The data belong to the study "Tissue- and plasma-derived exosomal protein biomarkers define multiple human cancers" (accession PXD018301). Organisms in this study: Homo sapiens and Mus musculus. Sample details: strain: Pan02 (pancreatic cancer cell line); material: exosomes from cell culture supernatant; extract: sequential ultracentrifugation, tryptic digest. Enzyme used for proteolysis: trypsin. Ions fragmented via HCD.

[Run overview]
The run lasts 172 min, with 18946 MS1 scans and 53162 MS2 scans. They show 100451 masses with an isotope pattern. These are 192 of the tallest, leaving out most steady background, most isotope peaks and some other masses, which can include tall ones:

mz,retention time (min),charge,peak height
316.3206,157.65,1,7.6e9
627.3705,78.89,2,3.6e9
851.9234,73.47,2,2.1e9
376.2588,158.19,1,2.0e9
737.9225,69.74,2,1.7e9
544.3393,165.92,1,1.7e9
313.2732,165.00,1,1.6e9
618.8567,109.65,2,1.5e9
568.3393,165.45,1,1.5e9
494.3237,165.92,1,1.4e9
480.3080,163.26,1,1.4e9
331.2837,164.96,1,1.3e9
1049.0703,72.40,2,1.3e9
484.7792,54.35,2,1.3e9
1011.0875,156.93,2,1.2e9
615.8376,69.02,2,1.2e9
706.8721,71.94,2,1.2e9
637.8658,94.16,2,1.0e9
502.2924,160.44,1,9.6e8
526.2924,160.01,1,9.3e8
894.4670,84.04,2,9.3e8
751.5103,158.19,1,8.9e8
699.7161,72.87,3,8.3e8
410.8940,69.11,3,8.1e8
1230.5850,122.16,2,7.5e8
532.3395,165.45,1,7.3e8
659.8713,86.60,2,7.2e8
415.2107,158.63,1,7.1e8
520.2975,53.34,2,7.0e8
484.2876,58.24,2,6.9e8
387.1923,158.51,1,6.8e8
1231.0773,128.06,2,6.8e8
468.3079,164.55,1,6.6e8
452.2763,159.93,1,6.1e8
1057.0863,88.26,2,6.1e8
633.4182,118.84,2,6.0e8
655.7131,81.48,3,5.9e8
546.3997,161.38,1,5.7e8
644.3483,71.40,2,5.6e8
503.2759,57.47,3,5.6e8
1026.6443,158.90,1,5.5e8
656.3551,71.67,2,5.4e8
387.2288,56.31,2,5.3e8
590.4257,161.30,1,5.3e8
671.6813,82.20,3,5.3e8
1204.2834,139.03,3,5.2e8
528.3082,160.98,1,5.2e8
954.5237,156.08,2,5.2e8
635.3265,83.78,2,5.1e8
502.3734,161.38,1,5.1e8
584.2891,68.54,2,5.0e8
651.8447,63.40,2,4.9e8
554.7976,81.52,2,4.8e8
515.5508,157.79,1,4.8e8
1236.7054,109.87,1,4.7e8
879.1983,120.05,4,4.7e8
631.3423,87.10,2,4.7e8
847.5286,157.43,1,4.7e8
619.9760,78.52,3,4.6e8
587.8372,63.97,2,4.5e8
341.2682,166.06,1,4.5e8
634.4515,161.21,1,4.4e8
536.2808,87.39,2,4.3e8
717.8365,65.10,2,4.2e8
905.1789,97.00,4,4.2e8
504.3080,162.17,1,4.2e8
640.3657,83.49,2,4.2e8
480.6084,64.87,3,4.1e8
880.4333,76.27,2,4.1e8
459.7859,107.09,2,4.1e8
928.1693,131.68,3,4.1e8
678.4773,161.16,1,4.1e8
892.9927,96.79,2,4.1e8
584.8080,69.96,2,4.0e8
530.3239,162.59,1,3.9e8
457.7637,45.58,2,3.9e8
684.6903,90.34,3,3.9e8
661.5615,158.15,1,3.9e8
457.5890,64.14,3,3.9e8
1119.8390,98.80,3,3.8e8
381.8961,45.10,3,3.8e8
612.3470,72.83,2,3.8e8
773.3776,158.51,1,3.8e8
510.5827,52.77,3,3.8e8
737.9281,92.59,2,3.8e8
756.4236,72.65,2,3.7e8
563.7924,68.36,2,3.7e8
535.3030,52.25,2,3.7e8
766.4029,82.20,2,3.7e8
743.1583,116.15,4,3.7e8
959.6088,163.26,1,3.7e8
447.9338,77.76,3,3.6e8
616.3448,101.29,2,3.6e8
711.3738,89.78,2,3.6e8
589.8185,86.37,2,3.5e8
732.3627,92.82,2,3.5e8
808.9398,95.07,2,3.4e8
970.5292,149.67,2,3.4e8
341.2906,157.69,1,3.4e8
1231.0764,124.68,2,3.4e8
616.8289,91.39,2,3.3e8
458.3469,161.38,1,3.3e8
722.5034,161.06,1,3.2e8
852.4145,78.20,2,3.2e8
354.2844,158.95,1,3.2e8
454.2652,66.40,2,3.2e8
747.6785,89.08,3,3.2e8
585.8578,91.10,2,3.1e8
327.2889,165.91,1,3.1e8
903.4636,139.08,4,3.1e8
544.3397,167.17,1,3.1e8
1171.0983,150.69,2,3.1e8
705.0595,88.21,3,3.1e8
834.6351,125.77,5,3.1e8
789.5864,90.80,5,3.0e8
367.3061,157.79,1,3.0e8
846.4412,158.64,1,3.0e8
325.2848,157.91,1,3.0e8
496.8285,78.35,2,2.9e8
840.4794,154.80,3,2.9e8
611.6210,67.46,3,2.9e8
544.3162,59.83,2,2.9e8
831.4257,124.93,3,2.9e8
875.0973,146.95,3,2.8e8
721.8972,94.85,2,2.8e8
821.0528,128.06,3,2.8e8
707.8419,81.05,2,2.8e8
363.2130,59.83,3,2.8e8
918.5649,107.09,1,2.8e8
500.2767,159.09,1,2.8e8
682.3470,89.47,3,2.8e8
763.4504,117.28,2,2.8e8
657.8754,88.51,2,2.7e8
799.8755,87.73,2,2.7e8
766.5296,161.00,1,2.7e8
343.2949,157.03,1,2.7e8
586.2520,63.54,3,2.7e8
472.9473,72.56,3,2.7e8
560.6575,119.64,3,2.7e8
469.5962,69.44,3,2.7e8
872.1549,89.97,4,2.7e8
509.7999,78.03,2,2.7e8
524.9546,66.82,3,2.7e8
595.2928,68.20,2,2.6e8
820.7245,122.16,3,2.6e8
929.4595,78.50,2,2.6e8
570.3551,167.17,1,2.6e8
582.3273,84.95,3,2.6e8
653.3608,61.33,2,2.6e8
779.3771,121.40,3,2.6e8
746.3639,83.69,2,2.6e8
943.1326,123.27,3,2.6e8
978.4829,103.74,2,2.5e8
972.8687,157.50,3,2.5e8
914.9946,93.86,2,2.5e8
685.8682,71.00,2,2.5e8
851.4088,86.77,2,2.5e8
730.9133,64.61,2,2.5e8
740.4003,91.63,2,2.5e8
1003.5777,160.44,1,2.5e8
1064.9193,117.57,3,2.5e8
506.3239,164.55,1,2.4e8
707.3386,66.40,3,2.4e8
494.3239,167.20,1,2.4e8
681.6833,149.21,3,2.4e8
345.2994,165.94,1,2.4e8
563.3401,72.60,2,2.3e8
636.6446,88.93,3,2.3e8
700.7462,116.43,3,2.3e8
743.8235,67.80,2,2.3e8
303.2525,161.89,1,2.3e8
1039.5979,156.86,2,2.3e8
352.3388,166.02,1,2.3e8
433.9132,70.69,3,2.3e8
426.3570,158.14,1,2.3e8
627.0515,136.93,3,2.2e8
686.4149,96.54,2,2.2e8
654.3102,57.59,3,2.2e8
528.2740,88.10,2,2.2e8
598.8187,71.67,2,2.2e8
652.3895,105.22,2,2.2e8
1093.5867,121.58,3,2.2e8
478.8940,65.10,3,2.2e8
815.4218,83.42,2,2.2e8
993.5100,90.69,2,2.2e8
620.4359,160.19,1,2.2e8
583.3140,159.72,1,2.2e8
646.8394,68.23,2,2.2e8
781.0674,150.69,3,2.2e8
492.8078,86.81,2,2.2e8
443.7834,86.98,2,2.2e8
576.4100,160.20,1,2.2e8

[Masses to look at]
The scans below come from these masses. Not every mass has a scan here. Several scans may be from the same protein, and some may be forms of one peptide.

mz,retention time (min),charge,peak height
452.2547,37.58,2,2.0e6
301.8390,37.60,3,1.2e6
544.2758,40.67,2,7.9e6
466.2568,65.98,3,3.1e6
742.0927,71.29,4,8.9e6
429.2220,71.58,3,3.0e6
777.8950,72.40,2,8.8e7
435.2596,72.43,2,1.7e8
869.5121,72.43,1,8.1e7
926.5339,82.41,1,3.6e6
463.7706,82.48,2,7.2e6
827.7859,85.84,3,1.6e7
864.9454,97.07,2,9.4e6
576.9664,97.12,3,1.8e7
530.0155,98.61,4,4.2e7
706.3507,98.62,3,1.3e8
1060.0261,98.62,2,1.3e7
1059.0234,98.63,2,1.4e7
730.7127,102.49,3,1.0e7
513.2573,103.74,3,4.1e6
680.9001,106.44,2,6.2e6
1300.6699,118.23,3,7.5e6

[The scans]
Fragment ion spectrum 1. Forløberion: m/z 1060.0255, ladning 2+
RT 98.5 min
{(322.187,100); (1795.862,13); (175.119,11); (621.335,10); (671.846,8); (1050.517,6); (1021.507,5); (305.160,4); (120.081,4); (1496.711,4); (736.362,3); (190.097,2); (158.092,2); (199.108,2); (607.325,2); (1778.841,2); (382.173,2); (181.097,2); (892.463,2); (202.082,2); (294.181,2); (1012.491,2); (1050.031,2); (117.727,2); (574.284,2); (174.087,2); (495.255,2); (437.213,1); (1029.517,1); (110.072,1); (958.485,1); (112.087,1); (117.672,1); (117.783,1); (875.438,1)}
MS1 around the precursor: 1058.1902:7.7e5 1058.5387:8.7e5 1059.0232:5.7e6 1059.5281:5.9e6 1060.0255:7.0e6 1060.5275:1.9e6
Annotated peaks:
175.119 → y1
322.187 → y2
437.213 → y3
621.335 → y5
736.362 → y6
892.463 → y7
1029.517 → y8
607.325 → y10^2+
671.846 → y11^2+
958.485 → y16^2+
202.082 → b2
1496.711 → b13
1795.862 → b16
158.092 → y1-NH3
305.160 → y2-NH3
875.438 → y7-NH3
1012.491 → y8-NH3
382.173 → b4-H2O
495.255 → b5-H2O
1778.841 → b16-NH3
174.087 → a2
1050.517 → precursor-NH3^2+
181.097 → internal-PT-H2O
199.108 → internal-PT
574.284 → internal-PTLFD
110.072 → immonium H
112.087 → immonium R-NH3
120.081 → immonium F
Candidate: NSPTLFDEALHRDLADFR isolated at M+2
Probability: 0.99
Runners-up: n/a
Source protein: Gag-Pol polyprotein (A0A240FAT1)

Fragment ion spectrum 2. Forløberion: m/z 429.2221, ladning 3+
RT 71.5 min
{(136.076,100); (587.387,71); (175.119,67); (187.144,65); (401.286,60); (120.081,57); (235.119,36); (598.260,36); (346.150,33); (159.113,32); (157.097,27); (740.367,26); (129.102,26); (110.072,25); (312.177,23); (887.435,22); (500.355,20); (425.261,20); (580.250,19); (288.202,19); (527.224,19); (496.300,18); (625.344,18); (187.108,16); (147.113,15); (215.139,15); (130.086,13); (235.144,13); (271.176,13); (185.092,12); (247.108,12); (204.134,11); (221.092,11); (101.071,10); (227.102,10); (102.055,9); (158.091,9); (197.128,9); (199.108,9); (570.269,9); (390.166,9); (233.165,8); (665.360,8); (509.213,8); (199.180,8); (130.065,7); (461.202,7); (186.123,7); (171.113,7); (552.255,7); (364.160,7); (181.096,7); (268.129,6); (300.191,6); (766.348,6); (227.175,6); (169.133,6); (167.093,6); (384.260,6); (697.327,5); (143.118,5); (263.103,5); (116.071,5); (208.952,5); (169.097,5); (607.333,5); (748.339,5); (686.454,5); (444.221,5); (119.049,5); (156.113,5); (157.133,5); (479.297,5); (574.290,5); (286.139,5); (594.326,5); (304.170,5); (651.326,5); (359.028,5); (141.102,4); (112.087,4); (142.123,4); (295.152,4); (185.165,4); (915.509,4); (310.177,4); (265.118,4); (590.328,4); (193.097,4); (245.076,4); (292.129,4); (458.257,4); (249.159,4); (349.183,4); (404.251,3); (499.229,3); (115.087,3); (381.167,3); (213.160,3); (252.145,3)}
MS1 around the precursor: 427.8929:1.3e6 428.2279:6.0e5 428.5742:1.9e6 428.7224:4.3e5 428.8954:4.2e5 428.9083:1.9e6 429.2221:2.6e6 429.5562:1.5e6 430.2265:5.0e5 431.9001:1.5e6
Annotated peaks:
175.119 → y1
312.177 → y2
425.261 → y3
496.300 → y4
625.344 → y5
740.367 → y6
887.435 → y7
444.221 → y7^2+
185.092 → b2
286.139 → b3
158.091 → y1-NH3
295.152 → y2-NH3
607.333 → y5-H2O
304.170 → y5-H2O^2+
268.129 → b3-H2O
157.097 → a2
574.290 → internal-PTLFD
102.055 → immonium E
110.072 → immonium H
112.087 → immonium R-NH3
120.081 → immonium F
Candidate: SPTLFDEALHR
Probability: 0.99
Runners-up: n/a
Source protein: Gag-Pol polyprotein (A0A240FAT1)

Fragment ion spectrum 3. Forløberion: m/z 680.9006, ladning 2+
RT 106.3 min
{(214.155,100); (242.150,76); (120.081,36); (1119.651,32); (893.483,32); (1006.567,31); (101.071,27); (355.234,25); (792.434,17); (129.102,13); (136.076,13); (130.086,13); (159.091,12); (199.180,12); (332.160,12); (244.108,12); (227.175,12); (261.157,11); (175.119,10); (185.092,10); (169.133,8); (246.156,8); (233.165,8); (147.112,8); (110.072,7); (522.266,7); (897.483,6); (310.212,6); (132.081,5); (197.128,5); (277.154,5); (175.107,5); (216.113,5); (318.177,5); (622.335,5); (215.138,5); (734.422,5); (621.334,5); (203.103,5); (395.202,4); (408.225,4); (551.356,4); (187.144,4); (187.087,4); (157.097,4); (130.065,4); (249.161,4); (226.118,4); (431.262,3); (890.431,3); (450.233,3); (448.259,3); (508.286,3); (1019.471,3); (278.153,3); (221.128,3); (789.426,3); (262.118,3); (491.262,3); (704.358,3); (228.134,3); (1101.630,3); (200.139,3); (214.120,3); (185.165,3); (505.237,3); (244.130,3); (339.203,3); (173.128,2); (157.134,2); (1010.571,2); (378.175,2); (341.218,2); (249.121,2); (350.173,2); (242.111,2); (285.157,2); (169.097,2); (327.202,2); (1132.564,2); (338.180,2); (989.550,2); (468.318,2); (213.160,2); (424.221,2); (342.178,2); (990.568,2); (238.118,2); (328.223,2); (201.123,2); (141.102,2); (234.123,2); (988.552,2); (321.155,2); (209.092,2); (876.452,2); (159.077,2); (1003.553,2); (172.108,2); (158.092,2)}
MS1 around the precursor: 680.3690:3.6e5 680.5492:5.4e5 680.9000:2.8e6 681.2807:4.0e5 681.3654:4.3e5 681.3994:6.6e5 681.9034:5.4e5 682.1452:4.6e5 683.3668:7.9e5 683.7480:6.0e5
Annotated peaks:
175.119 → y1
338.180 → y2
395.202 → y3
508.286 → y4
622.335 → y5
792.434 → y7
893.483 → y8
1006.567 → y9
1119.651 → y10
242.150 → b2
355.234 → b3
468.318 → b4
158.092 → y1-NH3
321.155 → y2-NH3
378.175 → y3-NH3
491.262 → y4-NH3
876.452 → y8-NH3
988.552 → y9-H2O
1101.630 → y10-H2O
551.356 → b5-H2O
101.071 → a1
214.155 → a2
187.144 → internal-LT-CO
197.128 → internal-LT-H2O
199.180 → internal-LL-CO
200.139 → internal-NL-CO
215.138 → internal-LT
227.175 → internal-LL
228.134 → internal-NL
285.157 → internal-LGN
310.212 → internal-LLT-H2O
328.223 → internal-LLT
342.178 → internal-GNLG
136.076 → immonium Y
989.550 → y9-H2O isotope
Candidate: (cam)-ALLLTLGNLGYR
Probability: 0.70
Runners-up: something unlisted - 0.30
Source protein: Gag-Pol polyprotein (A0A240FAT1), if the peptide is right

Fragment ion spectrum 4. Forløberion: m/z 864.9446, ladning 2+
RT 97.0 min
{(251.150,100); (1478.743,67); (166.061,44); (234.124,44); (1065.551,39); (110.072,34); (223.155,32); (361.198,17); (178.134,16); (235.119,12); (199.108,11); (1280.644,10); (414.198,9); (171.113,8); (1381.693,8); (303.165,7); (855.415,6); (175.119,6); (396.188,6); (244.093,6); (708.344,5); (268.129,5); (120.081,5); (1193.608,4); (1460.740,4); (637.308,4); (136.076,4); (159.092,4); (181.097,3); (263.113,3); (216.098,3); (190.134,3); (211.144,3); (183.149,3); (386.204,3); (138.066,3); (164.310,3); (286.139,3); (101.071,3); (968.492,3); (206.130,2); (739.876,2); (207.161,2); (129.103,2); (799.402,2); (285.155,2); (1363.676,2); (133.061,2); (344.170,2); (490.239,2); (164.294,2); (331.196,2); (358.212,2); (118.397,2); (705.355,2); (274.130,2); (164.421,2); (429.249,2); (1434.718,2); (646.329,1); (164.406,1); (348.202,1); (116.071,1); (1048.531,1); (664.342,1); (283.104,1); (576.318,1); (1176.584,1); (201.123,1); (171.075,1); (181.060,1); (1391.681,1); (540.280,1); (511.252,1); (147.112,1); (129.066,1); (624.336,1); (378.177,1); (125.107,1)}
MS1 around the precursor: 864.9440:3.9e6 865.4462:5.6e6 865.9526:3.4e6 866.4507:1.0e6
Annotated peaks:
175.119 → y1
361.198 → y2
490.239 → y3
637.308 → y4
708.344 → y5
855.415 → y6
968.492 → y7
1065.551 → y8
1193.608 → y9
1280.644 → y10
1381.693 → y11
1478.743 → y12
739.876 → y12^2+
251.150 → b2
348.202 → b3
664.342 → b6
344.170 → y2-NH3
1048.531 → y8-NH3
1176.584 → y9-NH3
1363.676 → y11-H2O
1460.740 → y12-H2O
799.402 → y13-H2O^2+
646.329 → b6-H2O
223.155 → a2
171.113 → internal-PT-CO
181.097 → internal-PT-H2O
183.149 → internal-PL-CO
199.108 → internal-PT
211.144 → internal-PL
216.098 → internal-SQ
235.119 → internal-HP
268.129 → internal-PTS-H2O
286.139 → internal-PTS
358.212 → internal-PLF
414.198 → internal-PTSQ
429.249 → internal-PLFA
511.252 → internal-PTSQP
576.318 → internal-PLFAF
624.336 → internal-PTSQPL
101.071 → immonium Q
110.072 → immonium H
120.081 → immonium F
159.092 → immonium W
Candidate: LHPTSQPLFAFEWR
Probability: 0.99
Runners-up: n/a
Source protein: Gag-Pol polyprotein (A0A240FAT1)

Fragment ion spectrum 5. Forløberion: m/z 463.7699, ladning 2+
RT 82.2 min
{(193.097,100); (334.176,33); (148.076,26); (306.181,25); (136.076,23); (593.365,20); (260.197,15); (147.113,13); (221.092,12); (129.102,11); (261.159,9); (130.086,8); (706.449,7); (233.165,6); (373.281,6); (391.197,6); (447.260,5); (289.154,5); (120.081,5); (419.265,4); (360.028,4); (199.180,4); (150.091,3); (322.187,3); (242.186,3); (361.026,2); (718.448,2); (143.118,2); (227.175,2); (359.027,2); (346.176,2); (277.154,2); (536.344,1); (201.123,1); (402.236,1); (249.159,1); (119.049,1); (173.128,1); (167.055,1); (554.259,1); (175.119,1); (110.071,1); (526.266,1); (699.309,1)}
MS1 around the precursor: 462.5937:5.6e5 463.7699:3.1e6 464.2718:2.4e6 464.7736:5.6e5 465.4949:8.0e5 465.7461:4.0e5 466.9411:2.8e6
Annotated peaks:
147.113 → y1
260.197 → y2
373.281 → y3
536.344 → y4
593.365 → y5
706.449 → y6
221.092 → b1
334.176 → b2
391.197 → b3
554.259 → b4
129.102 → y1-H2O
130.086 → y1-NH3
242.186 → y2-H2O
193.097 → a1
306.181 → a2
526.266 → a4
199.180 → internal-LL-CO
227.175 → internal-LL
249.159 → internal-YL-CO
277.154 → internal-YL
447.260 → internal-LGYL
136.076 → immonium Y
Candidate: (cam)-YLGYLLK
Probability: 0.85
Runners-up: something unlisted - 0.15
Source protein: Gag-Pol polyprotein (A0A240FAT1)

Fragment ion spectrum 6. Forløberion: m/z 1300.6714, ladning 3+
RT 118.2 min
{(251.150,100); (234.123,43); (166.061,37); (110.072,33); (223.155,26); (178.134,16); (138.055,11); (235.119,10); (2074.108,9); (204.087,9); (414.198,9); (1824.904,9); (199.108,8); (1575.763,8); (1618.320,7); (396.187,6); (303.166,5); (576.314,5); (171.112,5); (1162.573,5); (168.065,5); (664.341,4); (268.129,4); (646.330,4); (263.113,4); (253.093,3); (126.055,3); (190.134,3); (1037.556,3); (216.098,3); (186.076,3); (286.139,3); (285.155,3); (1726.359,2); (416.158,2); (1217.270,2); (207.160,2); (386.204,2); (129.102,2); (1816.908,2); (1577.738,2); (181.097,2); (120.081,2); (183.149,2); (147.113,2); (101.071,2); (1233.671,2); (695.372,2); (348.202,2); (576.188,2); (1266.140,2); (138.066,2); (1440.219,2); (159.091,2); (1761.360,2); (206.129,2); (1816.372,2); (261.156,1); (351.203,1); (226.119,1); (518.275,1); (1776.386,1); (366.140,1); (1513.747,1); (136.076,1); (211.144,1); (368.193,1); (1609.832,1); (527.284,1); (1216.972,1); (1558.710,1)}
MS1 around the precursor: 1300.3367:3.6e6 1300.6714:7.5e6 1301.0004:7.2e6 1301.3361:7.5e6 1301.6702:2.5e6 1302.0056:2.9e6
Annotated peaks:
147.113 → y1
351.203 → y3
576.314 → y5
1233.671 → y10
2074.108 → y19
1037.556 → y19^2+
1266.140 → y22^2+
1618.320 → y28^2+
1776.386 → y31^2+
1824.904 → y32^2+
251.150 → b2
348.202 → b3
664.341 → b6
129.102 → y1-H2O
518.275 → b5-H2O
646.330 → b6-H2O
223.155 → a2
171.112 → internal-GI
181.097 → internal-PT-H2O
183.149 → internal-PL-CO
199.108 → internal-PT
211.144 → internal-PL
216.098 → internal-SQ
226.119 → internal-QP
235.119 → internal-HP
268.129 → internal-PTS-H2O
286.139 → internal-PTS
386.204 → internal-ISGQ
414.198 → internal-PTSQ
101.071 → immonium Q
110.072 → immonium H
120.081 → immonium F
159.091 → immonium W
Candidate: LHPTSQPLFAFEWRDPGMGISGQLTWTRLPQGFK isolated at M+1
Probability: 0.90
Runners-up: n/a
Source protein: Gag-Pol polyprotein (A0A240FAT1)

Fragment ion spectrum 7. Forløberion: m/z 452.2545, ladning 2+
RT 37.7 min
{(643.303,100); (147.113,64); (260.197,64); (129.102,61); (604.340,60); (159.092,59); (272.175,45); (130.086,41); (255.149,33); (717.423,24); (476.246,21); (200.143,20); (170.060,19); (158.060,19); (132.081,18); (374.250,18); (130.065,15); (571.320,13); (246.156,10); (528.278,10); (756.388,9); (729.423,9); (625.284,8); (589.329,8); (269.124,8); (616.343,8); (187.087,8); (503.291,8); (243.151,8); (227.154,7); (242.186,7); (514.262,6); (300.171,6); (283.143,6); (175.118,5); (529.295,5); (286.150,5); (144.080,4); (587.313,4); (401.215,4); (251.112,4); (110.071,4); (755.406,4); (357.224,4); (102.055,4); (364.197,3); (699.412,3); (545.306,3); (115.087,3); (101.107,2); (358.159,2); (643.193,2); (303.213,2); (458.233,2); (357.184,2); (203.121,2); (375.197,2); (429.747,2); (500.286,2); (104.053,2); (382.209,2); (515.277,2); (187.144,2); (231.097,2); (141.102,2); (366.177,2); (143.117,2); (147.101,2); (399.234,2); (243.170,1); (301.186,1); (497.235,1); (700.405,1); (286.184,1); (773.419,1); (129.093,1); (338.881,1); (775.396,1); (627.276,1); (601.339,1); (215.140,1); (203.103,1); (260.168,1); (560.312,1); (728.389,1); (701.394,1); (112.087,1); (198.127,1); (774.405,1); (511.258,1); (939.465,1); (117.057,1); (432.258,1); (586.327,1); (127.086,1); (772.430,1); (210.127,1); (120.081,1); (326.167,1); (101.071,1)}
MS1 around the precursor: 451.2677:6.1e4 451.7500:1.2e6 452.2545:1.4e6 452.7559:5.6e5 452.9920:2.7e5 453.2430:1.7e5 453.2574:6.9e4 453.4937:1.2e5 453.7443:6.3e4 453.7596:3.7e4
Annotated peaks:
147.113 → y1
303.213 → y2
374.250 → y3
503.291 → y4
604.340 → y5
717.423 → y6
300.171 → b2
401.215 → b3
129.102 → y1-H2O
130.086 → y1-NH3
286.184 → y2-NH3
357.224 → y3-NH3
586.327 → y5-H2O
587.313 → y5-NH3
699.412 → y6-H2O
272.175 → a2
458.233 → internal-TEAR
101.107 → immonium K
102.055 → immonium E
112.087 → immonium R-NH3
159.092 → immonium W
Candidate: WLTEARK
Probability: 0.99
Runners-up: n/a
Source protein: Gag-Pol polyprotein (A0A240FAT1)

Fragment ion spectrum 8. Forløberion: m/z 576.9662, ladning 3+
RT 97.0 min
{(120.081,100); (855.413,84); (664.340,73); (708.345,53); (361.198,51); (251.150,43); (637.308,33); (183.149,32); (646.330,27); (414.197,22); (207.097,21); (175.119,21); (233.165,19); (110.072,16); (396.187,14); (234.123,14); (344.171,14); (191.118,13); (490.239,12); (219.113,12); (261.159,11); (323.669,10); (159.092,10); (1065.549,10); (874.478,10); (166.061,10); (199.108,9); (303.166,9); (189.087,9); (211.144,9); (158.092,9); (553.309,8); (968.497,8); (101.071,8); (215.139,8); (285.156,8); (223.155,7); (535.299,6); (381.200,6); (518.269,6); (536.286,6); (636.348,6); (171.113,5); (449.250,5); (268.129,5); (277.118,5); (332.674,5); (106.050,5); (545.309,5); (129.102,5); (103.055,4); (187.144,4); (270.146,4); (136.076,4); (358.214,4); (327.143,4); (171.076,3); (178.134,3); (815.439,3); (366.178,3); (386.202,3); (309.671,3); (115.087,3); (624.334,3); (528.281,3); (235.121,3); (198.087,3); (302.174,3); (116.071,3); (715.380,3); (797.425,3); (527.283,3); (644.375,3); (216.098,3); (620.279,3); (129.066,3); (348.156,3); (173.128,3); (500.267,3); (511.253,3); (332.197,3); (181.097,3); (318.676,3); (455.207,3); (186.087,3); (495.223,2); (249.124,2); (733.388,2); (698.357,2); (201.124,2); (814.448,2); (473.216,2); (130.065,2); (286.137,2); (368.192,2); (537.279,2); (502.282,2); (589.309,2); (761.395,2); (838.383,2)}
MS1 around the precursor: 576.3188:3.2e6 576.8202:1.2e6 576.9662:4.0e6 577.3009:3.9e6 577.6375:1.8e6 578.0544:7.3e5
Same neutral mass as scan 4, at another charge and at about the same time. Shared peaks include that scan's y1, y2, y3, y4, y5, y6, y7 and y8.
Annotated peaks:
175.119 → y1
361.198 → y2
490.239 → y3
637.308 → y4
708.345 → y5
855.413 → y6
968.497 → y7
1065.549 → y8
251.150 → b2
449.250 → b4
536.286 → b5
664.340 → b6
332.674 → b6^2+
761.395 → b7
381.200 → b7^2+
874.478 → b8
158.092 → y1-NH3
344.171 → y2-NH3
473.216 → y3-NH3
620.279 → y4-NH3
838.383 → y6-NH3
518.269 → b5-H2O
646.330 → b6-H2O
323.669 → b6-H2O^2+
223.155 → a2
636.348 → a6
171.076 → internal-TS-H2O
171.113 → internal-PT-CO
181.097 → internal-PT-H2O
183.149 → internal-PL-CO
189.087 → internal-TS
191.118 → internal-FA-CO
198.087 → internal-SQ-H2O
199.108 → internal-PT
211.144 → internal-PL
216.098 → internal-SQ
219.113 → internal-FA
233.165 → internal-LF-CO
235.121 → internal-HP
249.124 → internal-FE-CO
261.159 → internal-LF
268.129 → internal-PTS-H2O
277.118 → internal-FE
286.137 → internal-PTS
332.197 → internal-LFA
348.156 → internal-AFE
358.214 → internal-PLF
366.178 → internal-FAF
414.197 → internal-PTSQ
495.223 → internal-FAFE
511.253 → internal-PTSQP
624.334 → internal-PTSQPL
101.071 → immonium Q
110.072 → immonium H
120.081 → immonium F
159.092 → immonium W
Candidate: LHPTSQPLFAFEWR
Probability: 0.99
Runners-up: n/a
Source protein: Gag-Pol polyprotein (A0A240FAT1)

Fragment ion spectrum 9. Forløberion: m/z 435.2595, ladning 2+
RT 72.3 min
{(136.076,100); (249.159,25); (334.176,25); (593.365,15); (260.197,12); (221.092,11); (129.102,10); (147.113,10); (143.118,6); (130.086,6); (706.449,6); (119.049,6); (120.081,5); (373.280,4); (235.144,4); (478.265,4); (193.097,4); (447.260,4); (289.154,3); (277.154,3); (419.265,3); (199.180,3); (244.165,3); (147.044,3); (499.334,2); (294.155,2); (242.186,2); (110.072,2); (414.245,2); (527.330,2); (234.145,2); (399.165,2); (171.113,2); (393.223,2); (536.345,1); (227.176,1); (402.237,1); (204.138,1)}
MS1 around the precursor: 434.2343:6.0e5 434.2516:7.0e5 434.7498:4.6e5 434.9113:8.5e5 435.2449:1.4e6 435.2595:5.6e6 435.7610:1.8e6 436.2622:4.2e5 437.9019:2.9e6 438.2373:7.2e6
Against scan 5, the neutral mass is about 57.02 Da lighter. The peaks in common include scan 5's y1, y2, y3, y4, y5 and y6. Shifted by that mass: scan 5's b2 to 277.154, b3 to 334.176.
Annotated peaks:
147.113 → y1
260.197 → y2
373.280 → y3
536.345 → y4
593.365 → y5
706.449 → y6
277.154 → b2
334.176 → b3
129.102 → y1-H2O
130.086 → y1-NH3
242.186 → y2-H2O
249.159 → a2
143.118 → internal-LG-CO
171.113 → internal-LG
193.097 → internal-GY-CO
199.180 → internal-LL-CO
221.092 → internal-GY
227.176 → internal-LL
447.260 → internal-LGYL
136.076 → immonium Y
Candidate: YLGYLLK
Probability: 0.99
Runners-up: n/a
Source protein: Gag-Pol polyprotein (A0A240FAT1)

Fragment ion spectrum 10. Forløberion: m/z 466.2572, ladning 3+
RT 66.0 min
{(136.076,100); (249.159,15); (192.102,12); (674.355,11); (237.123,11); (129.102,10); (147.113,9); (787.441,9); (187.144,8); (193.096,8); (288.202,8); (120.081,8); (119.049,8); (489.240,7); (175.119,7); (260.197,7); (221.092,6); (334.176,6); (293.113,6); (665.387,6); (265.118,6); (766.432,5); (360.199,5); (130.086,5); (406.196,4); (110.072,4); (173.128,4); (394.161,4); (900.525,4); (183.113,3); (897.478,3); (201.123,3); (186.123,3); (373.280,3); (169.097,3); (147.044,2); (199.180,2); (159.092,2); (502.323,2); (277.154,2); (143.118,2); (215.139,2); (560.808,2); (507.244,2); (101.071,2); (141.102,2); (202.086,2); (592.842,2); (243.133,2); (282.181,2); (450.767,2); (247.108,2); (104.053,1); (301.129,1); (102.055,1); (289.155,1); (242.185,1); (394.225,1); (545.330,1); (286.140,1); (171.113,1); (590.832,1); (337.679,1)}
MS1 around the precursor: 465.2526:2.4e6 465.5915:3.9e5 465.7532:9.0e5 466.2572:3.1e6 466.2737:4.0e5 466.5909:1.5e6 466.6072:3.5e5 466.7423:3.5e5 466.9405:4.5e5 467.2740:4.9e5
Against scan 9, this peptide measures about 527.25 Da heavier. Shared peaks include that scan's b2 and b3. Shifted by that mass: that scan's y1 to 674.355 (y5 here), y2 to 787.441 (y6 here), y3 to 900.525 (y7 here).
Annotated peaks:
175.119 → y1
360.199 → y3
489.240 → y4
674.355 → y5
337.679 → y5^2+
787.441 → y6
394.225 → y6^2+
900.525 → y7
450.767 → y7^2+
560.808 → y9^2+
277.154 → b2
334.176 → b3
249.159 → a2
143.118 → internal-LG-CO
171.113 → internal-LG
193.096 → internal-GY-CO
221.092 → internal-GY
101.071 → immonium Q
102.055 → immonium E
136.076 → immonium Y
Candidate: YLGYLLK(cam)EGQR
Probability: 0.90
Runners-up: n/a
Source protein: Gag-Pol polyprotein (A0A240FAT1)

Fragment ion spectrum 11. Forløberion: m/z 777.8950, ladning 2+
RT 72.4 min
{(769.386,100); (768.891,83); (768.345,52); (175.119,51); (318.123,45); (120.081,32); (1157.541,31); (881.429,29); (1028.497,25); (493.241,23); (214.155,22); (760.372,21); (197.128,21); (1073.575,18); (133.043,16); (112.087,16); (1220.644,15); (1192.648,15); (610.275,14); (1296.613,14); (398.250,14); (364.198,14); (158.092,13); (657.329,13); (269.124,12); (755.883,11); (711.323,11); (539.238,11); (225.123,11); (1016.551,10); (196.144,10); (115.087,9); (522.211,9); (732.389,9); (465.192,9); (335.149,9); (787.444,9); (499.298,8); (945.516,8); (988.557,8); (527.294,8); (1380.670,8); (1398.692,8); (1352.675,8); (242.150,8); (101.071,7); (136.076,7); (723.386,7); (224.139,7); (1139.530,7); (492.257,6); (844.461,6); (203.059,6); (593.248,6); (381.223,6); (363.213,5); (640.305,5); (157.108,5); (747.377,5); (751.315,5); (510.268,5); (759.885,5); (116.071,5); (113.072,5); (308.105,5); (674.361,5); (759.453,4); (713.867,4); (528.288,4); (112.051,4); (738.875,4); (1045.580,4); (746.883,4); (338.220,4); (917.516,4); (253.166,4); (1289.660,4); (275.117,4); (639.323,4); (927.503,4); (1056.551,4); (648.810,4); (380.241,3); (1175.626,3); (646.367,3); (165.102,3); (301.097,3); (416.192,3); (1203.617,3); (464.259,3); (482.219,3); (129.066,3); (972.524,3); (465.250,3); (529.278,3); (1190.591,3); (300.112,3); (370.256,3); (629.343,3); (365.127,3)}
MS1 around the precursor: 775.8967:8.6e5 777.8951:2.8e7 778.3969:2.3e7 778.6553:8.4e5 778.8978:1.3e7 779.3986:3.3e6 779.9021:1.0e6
Annotated peaks:
175.119 → y1
335.149 → y2
482.219 → y3
539.238 → y4
610.275 → y5
711.323 → y6
768.345 → y7
881.429 → y8
1028.497 → y9
1157.541 → y10
657.329 → y11^2+
713.867 → y12^2+
242.150 → b2
398.250 → b3
527.294 → b4
674.361 → b5
787.444 → b6
844.461 → b7
945.516 → b8
1016.551 → b9
1073.575 → b10
1220.644 → b11
1380.670 → b12
157.108 → y1-H2O
158.092 → y1-NH3
318.123 → y2-NH3
465.192 → y3-NH3
522.211 → y4-NH3
593.248 → y5-NH3
751.315 → y7-NH3
1139.530 → y10-H2O
1296.613 → y11-NH3
648.810 → y11-NH3^2+
224.139 → b2-H2O
225.123 → b2-NH3
380.241 → b3-H2O
381.223 → b3-NH3
510.268 → b4-NH3
927.503 → b8-H2O
464.259 → b8-H2O^2+
1056.551 → b10-NH3
528.288 → b10-H2O^2+
1203.617 → b11-NH3
101.071 → a1
214.155 → a2
370.256 → a3
499.298 → a4
646.367 → a5
759.453 → a6
917.516 → a8
988.557 → a9
1045.580 → a10
1192.648 → a11
1352.675 → a12
768.891 → precursor-H2O^2+
769.386 → precursor-NH3^2+
129.066 → internal-AG
308.105 → internal-FC(cam)
365.127 → internal-GFC(cam)
112.087 → immonium R-NH3
120.081 → immonium F
133.043 → immonium C(cam)
Candidate: QLREFLGTAGFC(cam)R
Probability: 0.99
Runners-up: n/a
Source protein: Gag-Pol polyprotein (A0A240FAT1)

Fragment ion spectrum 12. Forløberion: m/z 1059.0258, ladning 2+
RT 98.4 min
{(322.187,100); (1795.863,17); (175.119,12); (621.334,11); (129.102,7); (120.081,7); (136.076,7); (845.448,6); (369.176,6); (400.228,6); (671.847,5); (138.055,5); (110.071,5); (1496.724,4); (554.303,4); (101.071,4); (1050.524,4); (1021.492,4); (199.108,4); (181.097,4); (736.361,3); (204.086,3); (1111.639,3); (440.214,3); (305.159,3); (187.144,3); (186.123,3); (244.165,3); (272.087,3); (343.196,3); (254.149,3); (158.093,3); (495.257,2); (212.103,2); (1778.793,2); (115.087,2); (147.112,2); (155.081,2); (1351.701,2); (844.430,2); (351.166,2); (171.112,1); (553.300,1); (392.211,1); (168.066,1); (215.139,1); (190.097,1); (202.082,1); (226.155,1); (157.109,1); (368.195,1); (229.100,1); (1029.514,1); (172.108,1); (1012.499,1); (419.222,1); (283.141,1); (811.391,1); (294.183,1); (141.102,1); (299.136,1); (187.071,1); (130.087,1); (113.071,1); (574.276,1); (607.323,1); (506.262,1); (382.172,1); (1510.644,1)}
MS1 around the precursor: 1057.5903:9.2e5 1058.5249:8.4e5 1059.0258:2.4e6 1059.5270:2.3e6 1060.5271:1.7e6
Annotated peaks:
175.119 → y1
322.187 → y2
621.334 → y5
736.361 → y6
1029.514 → y8
607.323 → y10^2+
671.847 → y11^2+
202.082 → b2
299.136 → b3
1496.724 → b13
1795.863 → b16
157.109 → y1-H2O
158.093 → y1-NH3
305.159 → y2-NH3
1012.499 → y8-NH3
382.172 → b4-H2O
495.257 → b5-H2O
171.112 → internal-PT-CO
181.097 → internal-PT-H2O
187.071 → internal-AD
187.144 → internal-TL-CO
199.108 → internal-PT
215.139 → internal-TL
110.071 → immonium H
120.081 → immonium F
Candidate: NSPTLFDEALHRDLADFR
Probability: 0.99
Runners-up: n/a
Source protein: Gag-Pol polyprotein (A0A240FAT1)

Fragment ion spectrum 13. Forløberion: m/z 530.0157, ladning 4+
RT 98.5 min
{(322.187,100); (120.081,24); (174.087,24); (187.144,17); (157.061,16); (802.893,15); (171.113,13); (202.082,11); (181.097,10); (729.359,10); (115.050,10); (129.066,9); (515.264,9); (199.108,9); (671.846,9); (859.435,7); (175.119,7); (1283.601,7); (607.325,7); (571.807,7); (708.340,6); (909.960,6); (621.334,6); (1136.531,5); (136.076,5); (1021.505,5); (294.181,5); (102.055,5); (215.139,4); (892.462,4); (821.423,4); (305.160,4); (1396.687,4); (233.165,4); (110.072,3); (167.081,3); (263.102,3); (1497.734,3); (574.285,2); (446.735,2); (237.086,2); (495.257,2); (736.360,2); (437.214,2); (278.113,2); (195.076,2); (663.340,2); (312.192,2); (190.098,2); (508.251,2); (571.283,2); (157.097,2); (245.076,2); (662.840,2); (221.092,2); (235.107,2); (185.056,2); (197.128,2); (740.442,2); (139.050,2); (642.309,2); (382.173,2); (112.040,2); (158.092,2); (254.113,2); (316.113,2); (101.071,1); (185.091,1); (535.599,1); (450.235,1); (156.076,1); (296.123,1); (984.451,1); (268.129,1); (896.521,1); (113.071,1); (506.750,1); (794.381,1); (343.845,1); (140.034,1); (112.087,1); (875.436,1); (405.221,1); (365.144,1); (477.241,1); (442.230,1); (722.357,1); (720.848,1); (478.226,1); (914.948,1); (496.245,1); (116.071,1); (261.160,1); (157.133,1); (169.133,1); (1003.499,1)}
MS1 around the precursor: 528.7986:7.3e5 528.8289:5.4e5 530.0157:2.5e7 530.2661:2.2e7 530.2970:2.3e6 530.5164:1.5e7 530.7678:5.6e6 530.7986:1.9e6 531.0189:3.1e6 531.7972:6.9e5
The same neutral mass as scan 12, in a different charge state and at about the same time. The peaks in common include that scan's b2, y1, y2, y5, y6, y10^2+ and y11^2+.
Annotated peaks:
175.119 → y1
322.187 → y2
437.214 → y3
508.251 → y4
621.334 → y5
736.360 → y6
892.462 → y7
446.735 → y7^2+
515.264 → y8^2+
343.845 → y8^3+
571.807 → y9^2+
607.325 → y10^2+
405.221 → y10^3+
671.846 → y11^2+
729.359 → y12^2+
802.893 → y13^2+
535.599 → y13^3+
859.435 → y14^2+
909.960 → y15^2+
202.082 → b2
158.092 → y1-NH3
305.160 → y2-NH3
875.436 → y7-NH3
506.750 → y8-NH3^2+
662.840 → y11-H2O^2+
720.848 → y12-NH3^2+
794.381 → y13-NH3^2+
185.056 → b2-NH3
382.173 → b4-H2O
495.257 → b5-H2O
496.245 → b5-NH3
174.087 → a2
157.097 → internal-SP-CO
167.081 → internal-SP-H2O
171.113 → internal-PT-CO
181.097 → internal-PT-H2O
185.091 → internal-SP
187.144 → internal-TL-CO
197.128 → internal-TL-H2O
199.108 → internal-PT
215.139 → internal-TL
233.165 → internal-LF-CO
235.107 → internal-FD-CO
245.076 → internal-DE
261.160 → internal-LF
263.102 → internal-FD
294.181 → internal-PTL-H2O
312.192 → internal-PTL
316.113 → internal-DEA
574.285 → internal-PTLFD
102.055 → immonium E
110.072 → immonium H
112.087 → immonium R-NH3
120.081 → immonium F
663.340 → y11-H2O^2+ isotope
Candidate: NSPTLFDEALHRDLADFR
Probability: 0.99
Runners-up: n/a
Source protein: Gag-Pol polyprotein (A0A240FAT1)

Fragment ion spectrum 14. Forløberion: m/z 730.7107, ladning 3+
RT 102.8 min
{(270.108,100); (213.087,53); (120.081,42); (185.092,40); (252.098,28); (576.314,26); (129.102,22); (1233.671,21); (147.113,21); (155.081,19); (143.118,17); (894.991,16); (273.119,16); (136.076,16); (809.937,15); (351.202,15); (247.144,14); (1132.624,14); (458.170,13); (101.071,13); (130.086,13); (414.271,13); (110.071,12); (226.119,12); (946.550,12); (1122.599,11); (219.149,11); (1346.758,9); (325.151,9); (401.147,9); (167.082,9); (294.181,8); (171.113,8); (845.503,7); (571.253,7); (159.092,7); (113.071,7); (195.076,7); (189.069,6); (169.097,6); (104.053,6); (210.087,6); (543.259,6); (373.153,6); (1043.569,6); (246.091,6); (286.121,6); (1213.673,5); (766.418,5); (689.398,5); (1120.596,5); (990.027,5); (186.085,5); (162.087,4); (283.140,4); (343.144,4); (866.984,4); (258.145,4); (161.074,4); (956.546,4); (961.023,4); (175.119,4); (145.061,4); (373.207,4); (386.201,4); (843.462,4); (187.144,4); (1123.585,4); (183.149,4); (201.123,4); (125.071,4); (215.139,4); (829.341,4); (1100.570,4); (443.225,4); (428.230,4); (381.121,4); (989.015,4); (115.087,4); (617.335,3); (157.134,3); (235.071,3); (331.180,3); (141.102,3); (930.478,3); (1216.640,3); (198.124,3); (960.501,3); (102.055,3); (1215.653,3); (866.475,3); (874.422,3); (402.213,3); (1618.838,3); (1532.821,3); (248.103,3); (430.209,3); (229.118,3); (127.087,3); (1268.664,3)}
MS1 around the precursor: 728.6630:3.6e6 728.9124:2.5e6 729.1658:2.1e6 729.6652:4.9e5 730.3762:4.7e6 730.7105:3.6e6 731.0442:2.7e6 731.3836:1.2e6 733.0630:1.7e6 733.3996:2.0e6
Annotated peaks:
147.113 → y1
294.181 → y2
351.202 → y3
576.314 → y5
689.398 → y6
845.503 → y7
946.550 → y8
1132.624 → y9
1233.671 → y10
617.335 → y10^2+
1346.758 → y11
766.418 → y13^2+
809.937 → y14^2+
866.475 → y15^2+
894.991 → y16^2+
989.015 → y18^2+
213.087 → b2
270.108 → b3
401.147 → b4
458.170 → b5
571.253 → b6
129.102 → y1-H2O
130.086 → y1-NH3
1215.653 → y10-H2O
1216.640 → y10-NH3
195.076 → b2-H2O
252.098 → b3-H2O
185.092 → a2
373.153 → a4
543.259 → a6
127.087 → internal-PG-CO
143.118 → internal-GI-CO
145.061 → internal-SG
155.081 → internal-PG
161.074 → internal-GM-CO
171.113 → internal-GI
187.144 → internal-LT-CO
189.069 → internal-GM
198.124 → internal-PQ-CO
201.123 → internal-IS
215.139 → internal-LT
226.119 → internal-PQ
246.091 → internal-GMG
258.145 → internal-GIS
273.119 → internal-SGQ
283.140 → internal-PQG
286.121 → internal-PGM
343.144 → internal-PGMG
386.201 → internal-ISGQ
430.209 → internal-PQGF
101.071 → immonium Q
104.053 → immonium M
120.081 → immonium F
159.092 → immonium W
866.984 → y15^2+ isotope
Candidate: DPGMGISGQLTWTRLPQGFK isolated at M+1
Probability: 0.99
Runners-up: n/a
Source protein: Gag-Pol polyprotein (A0A240FAT1)

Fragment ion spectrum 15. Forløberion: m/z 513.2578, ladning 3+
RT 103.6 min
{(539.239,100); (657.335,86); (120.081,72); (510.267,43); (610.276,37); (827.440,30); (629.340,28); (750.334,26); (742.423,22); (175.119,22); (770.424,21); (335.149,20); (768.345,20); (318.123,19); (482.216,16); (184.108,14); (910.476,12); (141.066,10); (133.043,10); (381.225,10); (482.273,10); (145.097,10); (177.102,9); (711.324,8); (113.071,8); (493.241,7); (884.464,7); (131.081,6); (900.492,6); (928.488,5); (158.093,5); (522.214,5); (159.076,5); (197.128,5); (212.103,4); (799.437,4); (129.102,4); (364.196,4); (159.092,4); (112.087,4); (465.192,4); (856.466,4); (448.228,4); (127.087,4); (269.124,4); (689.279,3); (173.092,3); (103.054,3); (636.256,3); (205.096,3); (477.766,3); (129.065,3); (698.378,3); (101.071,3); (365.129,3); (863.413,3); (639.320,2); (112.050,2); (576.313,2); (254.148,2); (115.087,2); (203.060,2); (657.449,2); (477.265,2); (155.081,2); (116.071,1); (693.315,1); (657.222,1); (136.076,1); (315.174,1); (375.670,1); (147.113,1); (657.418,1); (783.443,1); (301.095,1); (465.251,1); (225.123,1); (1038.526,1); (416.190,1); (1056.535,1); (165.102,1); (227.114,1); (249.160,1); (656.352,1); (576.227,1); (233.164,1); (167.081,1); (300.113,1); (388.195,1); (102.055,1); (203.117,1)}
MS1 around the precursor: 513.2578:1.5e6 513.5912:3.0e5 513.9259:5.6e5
Against scan 11, the neutral mass is about 17.02 Da lighter. Shared peaks include that scan's y1, y2, y3, y4, y5, y6 and y7. Shifted by that mass: scan 11's b2 to 225.123, b3 to 381.225, b4 to 510.267, b5 to 657.335, b6 to 770.424.
Annotated peaks:
175.119 → y1
335.149 → y2
482.216 → y3
539.239 → y4
610.276 → y5
711.324 → y6
768.345 → y7
225.123 → b2
381.225 → b3
510.267 → b4
657.335 → b5
770.424 → b6
827.440 → b7
928.488 → b8
158.093 → y1-NH3
318.123 → y2-NH3
465.192 → y3-NH3
522.214 → y4-NH3
693.315 → y6-H2O
750.334 → y7-H2O
375.670 → y7-H2O^2+
863.413 → y8-H2O
364.196 → b3-NH3
493.241 → b4-NH3
639.320 → b5-H2O
910.476 → b8-H2O
1038.526 → b10-H2O
197.128 → a2
482.273 → a4
629.340 → a5
742.423 → a6
900.492 → a8
129.065 → internal-AG
131.081 → internal-GT-CO
141.066 → internal-GT-H2O
145.097 → internal-TA-CO
155.081 → internal-TA-H2O
159.076 → internal-GT
173.092 → internal-TA
177.102 → internal-GF-CO
205.096 → internal-GF
365.129 → internal-GFC(cam)
101.071 → immonium Q
102.055 → immonium E
112.087 → immonium R-NH3
120.081 → immonium F
133.043 → immonium C(cam)
Candidate: (pyro)-QLREFLGTAGFC(cam)R
Probability: 0.99
Runners-up: n/a
Source protein: Gag-Pol polyprotein (A0A240FAT1)

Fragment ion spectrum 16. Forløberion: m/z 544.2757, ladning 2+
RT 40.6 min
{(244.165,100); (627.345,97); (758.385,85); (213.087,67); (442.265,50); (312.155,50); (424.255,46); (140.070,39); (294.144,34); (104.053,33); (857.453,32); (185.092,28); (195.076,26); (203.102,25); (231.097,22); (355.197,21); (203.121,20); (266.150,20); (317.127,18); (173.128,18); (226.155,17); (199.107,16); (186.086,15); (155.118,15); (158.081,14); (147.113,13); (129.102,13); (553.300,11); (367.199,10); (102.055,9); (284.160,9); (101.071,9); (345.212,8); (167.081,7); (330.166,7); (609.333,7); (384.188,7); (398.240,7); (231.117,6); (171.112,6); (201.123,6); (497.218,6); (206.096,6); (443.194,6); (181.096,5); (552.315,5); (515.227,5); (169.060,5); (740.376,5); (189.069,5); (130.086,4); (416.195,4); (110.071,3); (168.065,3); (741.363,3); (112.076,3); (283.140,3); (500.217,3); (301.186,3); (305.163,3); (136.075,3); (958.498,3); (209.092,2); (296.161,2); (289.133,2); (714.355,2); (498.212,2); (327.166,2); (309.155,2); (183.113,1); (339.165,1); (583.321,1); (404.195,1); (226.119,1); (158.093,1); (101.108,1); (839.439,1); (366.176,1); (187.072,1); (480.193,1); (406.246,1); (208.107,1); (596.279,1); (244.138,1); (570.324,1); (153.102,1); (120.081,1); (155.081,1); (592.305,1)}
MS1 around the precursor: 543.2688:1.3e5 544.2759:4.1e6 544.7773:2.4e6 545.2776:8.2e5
Annotated peaks:
147.113 → y1
244.165 → y2
345.212 → y3
442.265 → y4
570.324 → y5
627.345 → y6
758.385 → y7
857.453 → y8
958.498 → y9
231.097 → b2
330.166 → b3
129.102 → y1-H2O
130.086 → y1-NH3
226.155 → y2-H2O
424.255 → y4-H2O
552.315 → y5-H2O
553.300 → y5-NH3
609.333 → y6-H2O
740.376 → y7-H2O
741.363 → y7-NH3
839.439 → y8-H2O
213.087 → b2-H2O
312.155 → b3-H2O
443.194 → b4-H2O
500.217 → b5-H2O
102.055 → a1
203.102 → a2
158.093 → internal-GQ-CO
171.112 → internal-PT-CO
173.128 → internal-TV-CO
181.096 → internal-PT-H2O
183.113 → internal-TV-H2O
186.086 → internal-GQ
189.069 → internal-MG
199.107 → internal-PT
201.123 → internal-TV
203.121 → internal-VM-CO
226.119 → internal-QP
231.117 → internal-VM
283.140 → internal-GQP
296.161 → internal-PTP
309.155 → internal-QPT-H2O
317.127 → internal-MGQ
327.166 → internal-QPT
384.188 → internal-GQPT
416.195 → internal-VMGQ
101.071 → immonium Q
101.108 → immonium K
104.053 → immonium M
Candidate: ETVMGQPTPK
Probability: 0.99
Runners-up: n/a
Source protein: Gag-Pol polyprotein (A0A240FAT1)

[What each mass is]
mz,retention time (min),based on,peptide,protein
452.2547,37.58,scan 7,WLTEARK,Gag-Pol polyprotein (A0A240FAT1)
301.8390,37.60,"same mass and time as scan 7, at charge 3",WLTEARK,Gag-Pol polyprotein (A0A240FAT1)
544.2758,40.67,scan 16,ETVMGQPTPK,Gag-Pol polyprotein (A0A240FAT1)
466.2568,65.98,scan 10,YLGYLLK(cam)EGQR,Gag-Pol polyprotein (A0A240FAT1)
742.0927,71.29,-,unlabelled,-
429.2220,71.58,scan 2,SPTLFDEALHR,Gag-Pol polyprotein (A0A240FAT1)
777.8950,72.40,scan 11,QLREFLGTAGFC(cam)R,Gag-Pol polyprotein (A0A240FAT1)
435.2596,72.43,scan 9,YLGYLLK,Gag-Pol polyprotein (A0A240FAT1)
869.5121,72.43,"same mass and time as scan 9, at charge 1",YLGYLLK,Gag-Pol polyprotein (A0A240FAT1)
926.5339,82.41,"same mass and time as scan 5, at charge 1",(cam)-YLGYLLK,Gag-Pol polyprotein (A0A240FAT1)
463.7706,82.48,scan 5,(cam)-YLGYLLK,Gag-Pol polyprotein (A0A240FAT1)
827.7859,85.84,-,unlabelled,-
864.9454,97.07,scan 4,LHPTSQPLFAFEWR,Gag-Pol polyprotein (A0A240FAT1)
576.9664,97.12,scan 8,LHPTSQPLFAFEWR,Gag-Pol polyprotein (A0A240FAT1)
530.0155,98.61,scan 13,NSPTLFDEALHRDLADFR,Gag-Pol polyprotein (A0A240FAT1)
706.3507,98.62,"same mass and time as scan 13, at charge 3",NSPTLFDEALHRDLADFR,Gag-Pol polyprotein (A0A240FAT1)
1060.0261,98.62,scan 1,NSPTLFDEALHRDLADFR isolated at M+2,Gag-Pol polyprotein (A0A240FAT1)
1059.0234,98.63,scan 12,NSPTLFDEALHRDLADFR,Gag-Pol polyprotein (A0A240FAT1)
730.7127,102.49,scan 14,DPGMGISGQLTWTRLPQGFK isolated at M+1,Gag-Pol polyprotein (A0A240FAT1)
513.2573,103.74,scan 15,(pyro)-QLREFLGTAGFC(cam)R,Gag-Pol polyprotein (A0A240FAT1)
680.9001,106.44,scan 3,(cam)-ALLLTLGNLGYR (uncertain),"Gag-Pol polyprotein (A0A240FAT1), if the peptide is right"
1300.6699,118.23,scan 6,LHPTSQPLFAFEWRDPGMGISGQLTWTRLPQGFK isolated at M+1,Gag-Pol polyprotein (A0A240FAT1)

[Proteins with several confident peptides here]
- Scans 1, 2, 4, 5, 6, 7, 8, 9, 10, 11, 12, 13, 14, 15 and 16: 10 peptides of Gag-Pol polyprotein (A0A240FAT1). These scans cover residues 818-869, 926-953 and 957-969 of its 1734 residues. Scan 3 may belong here too.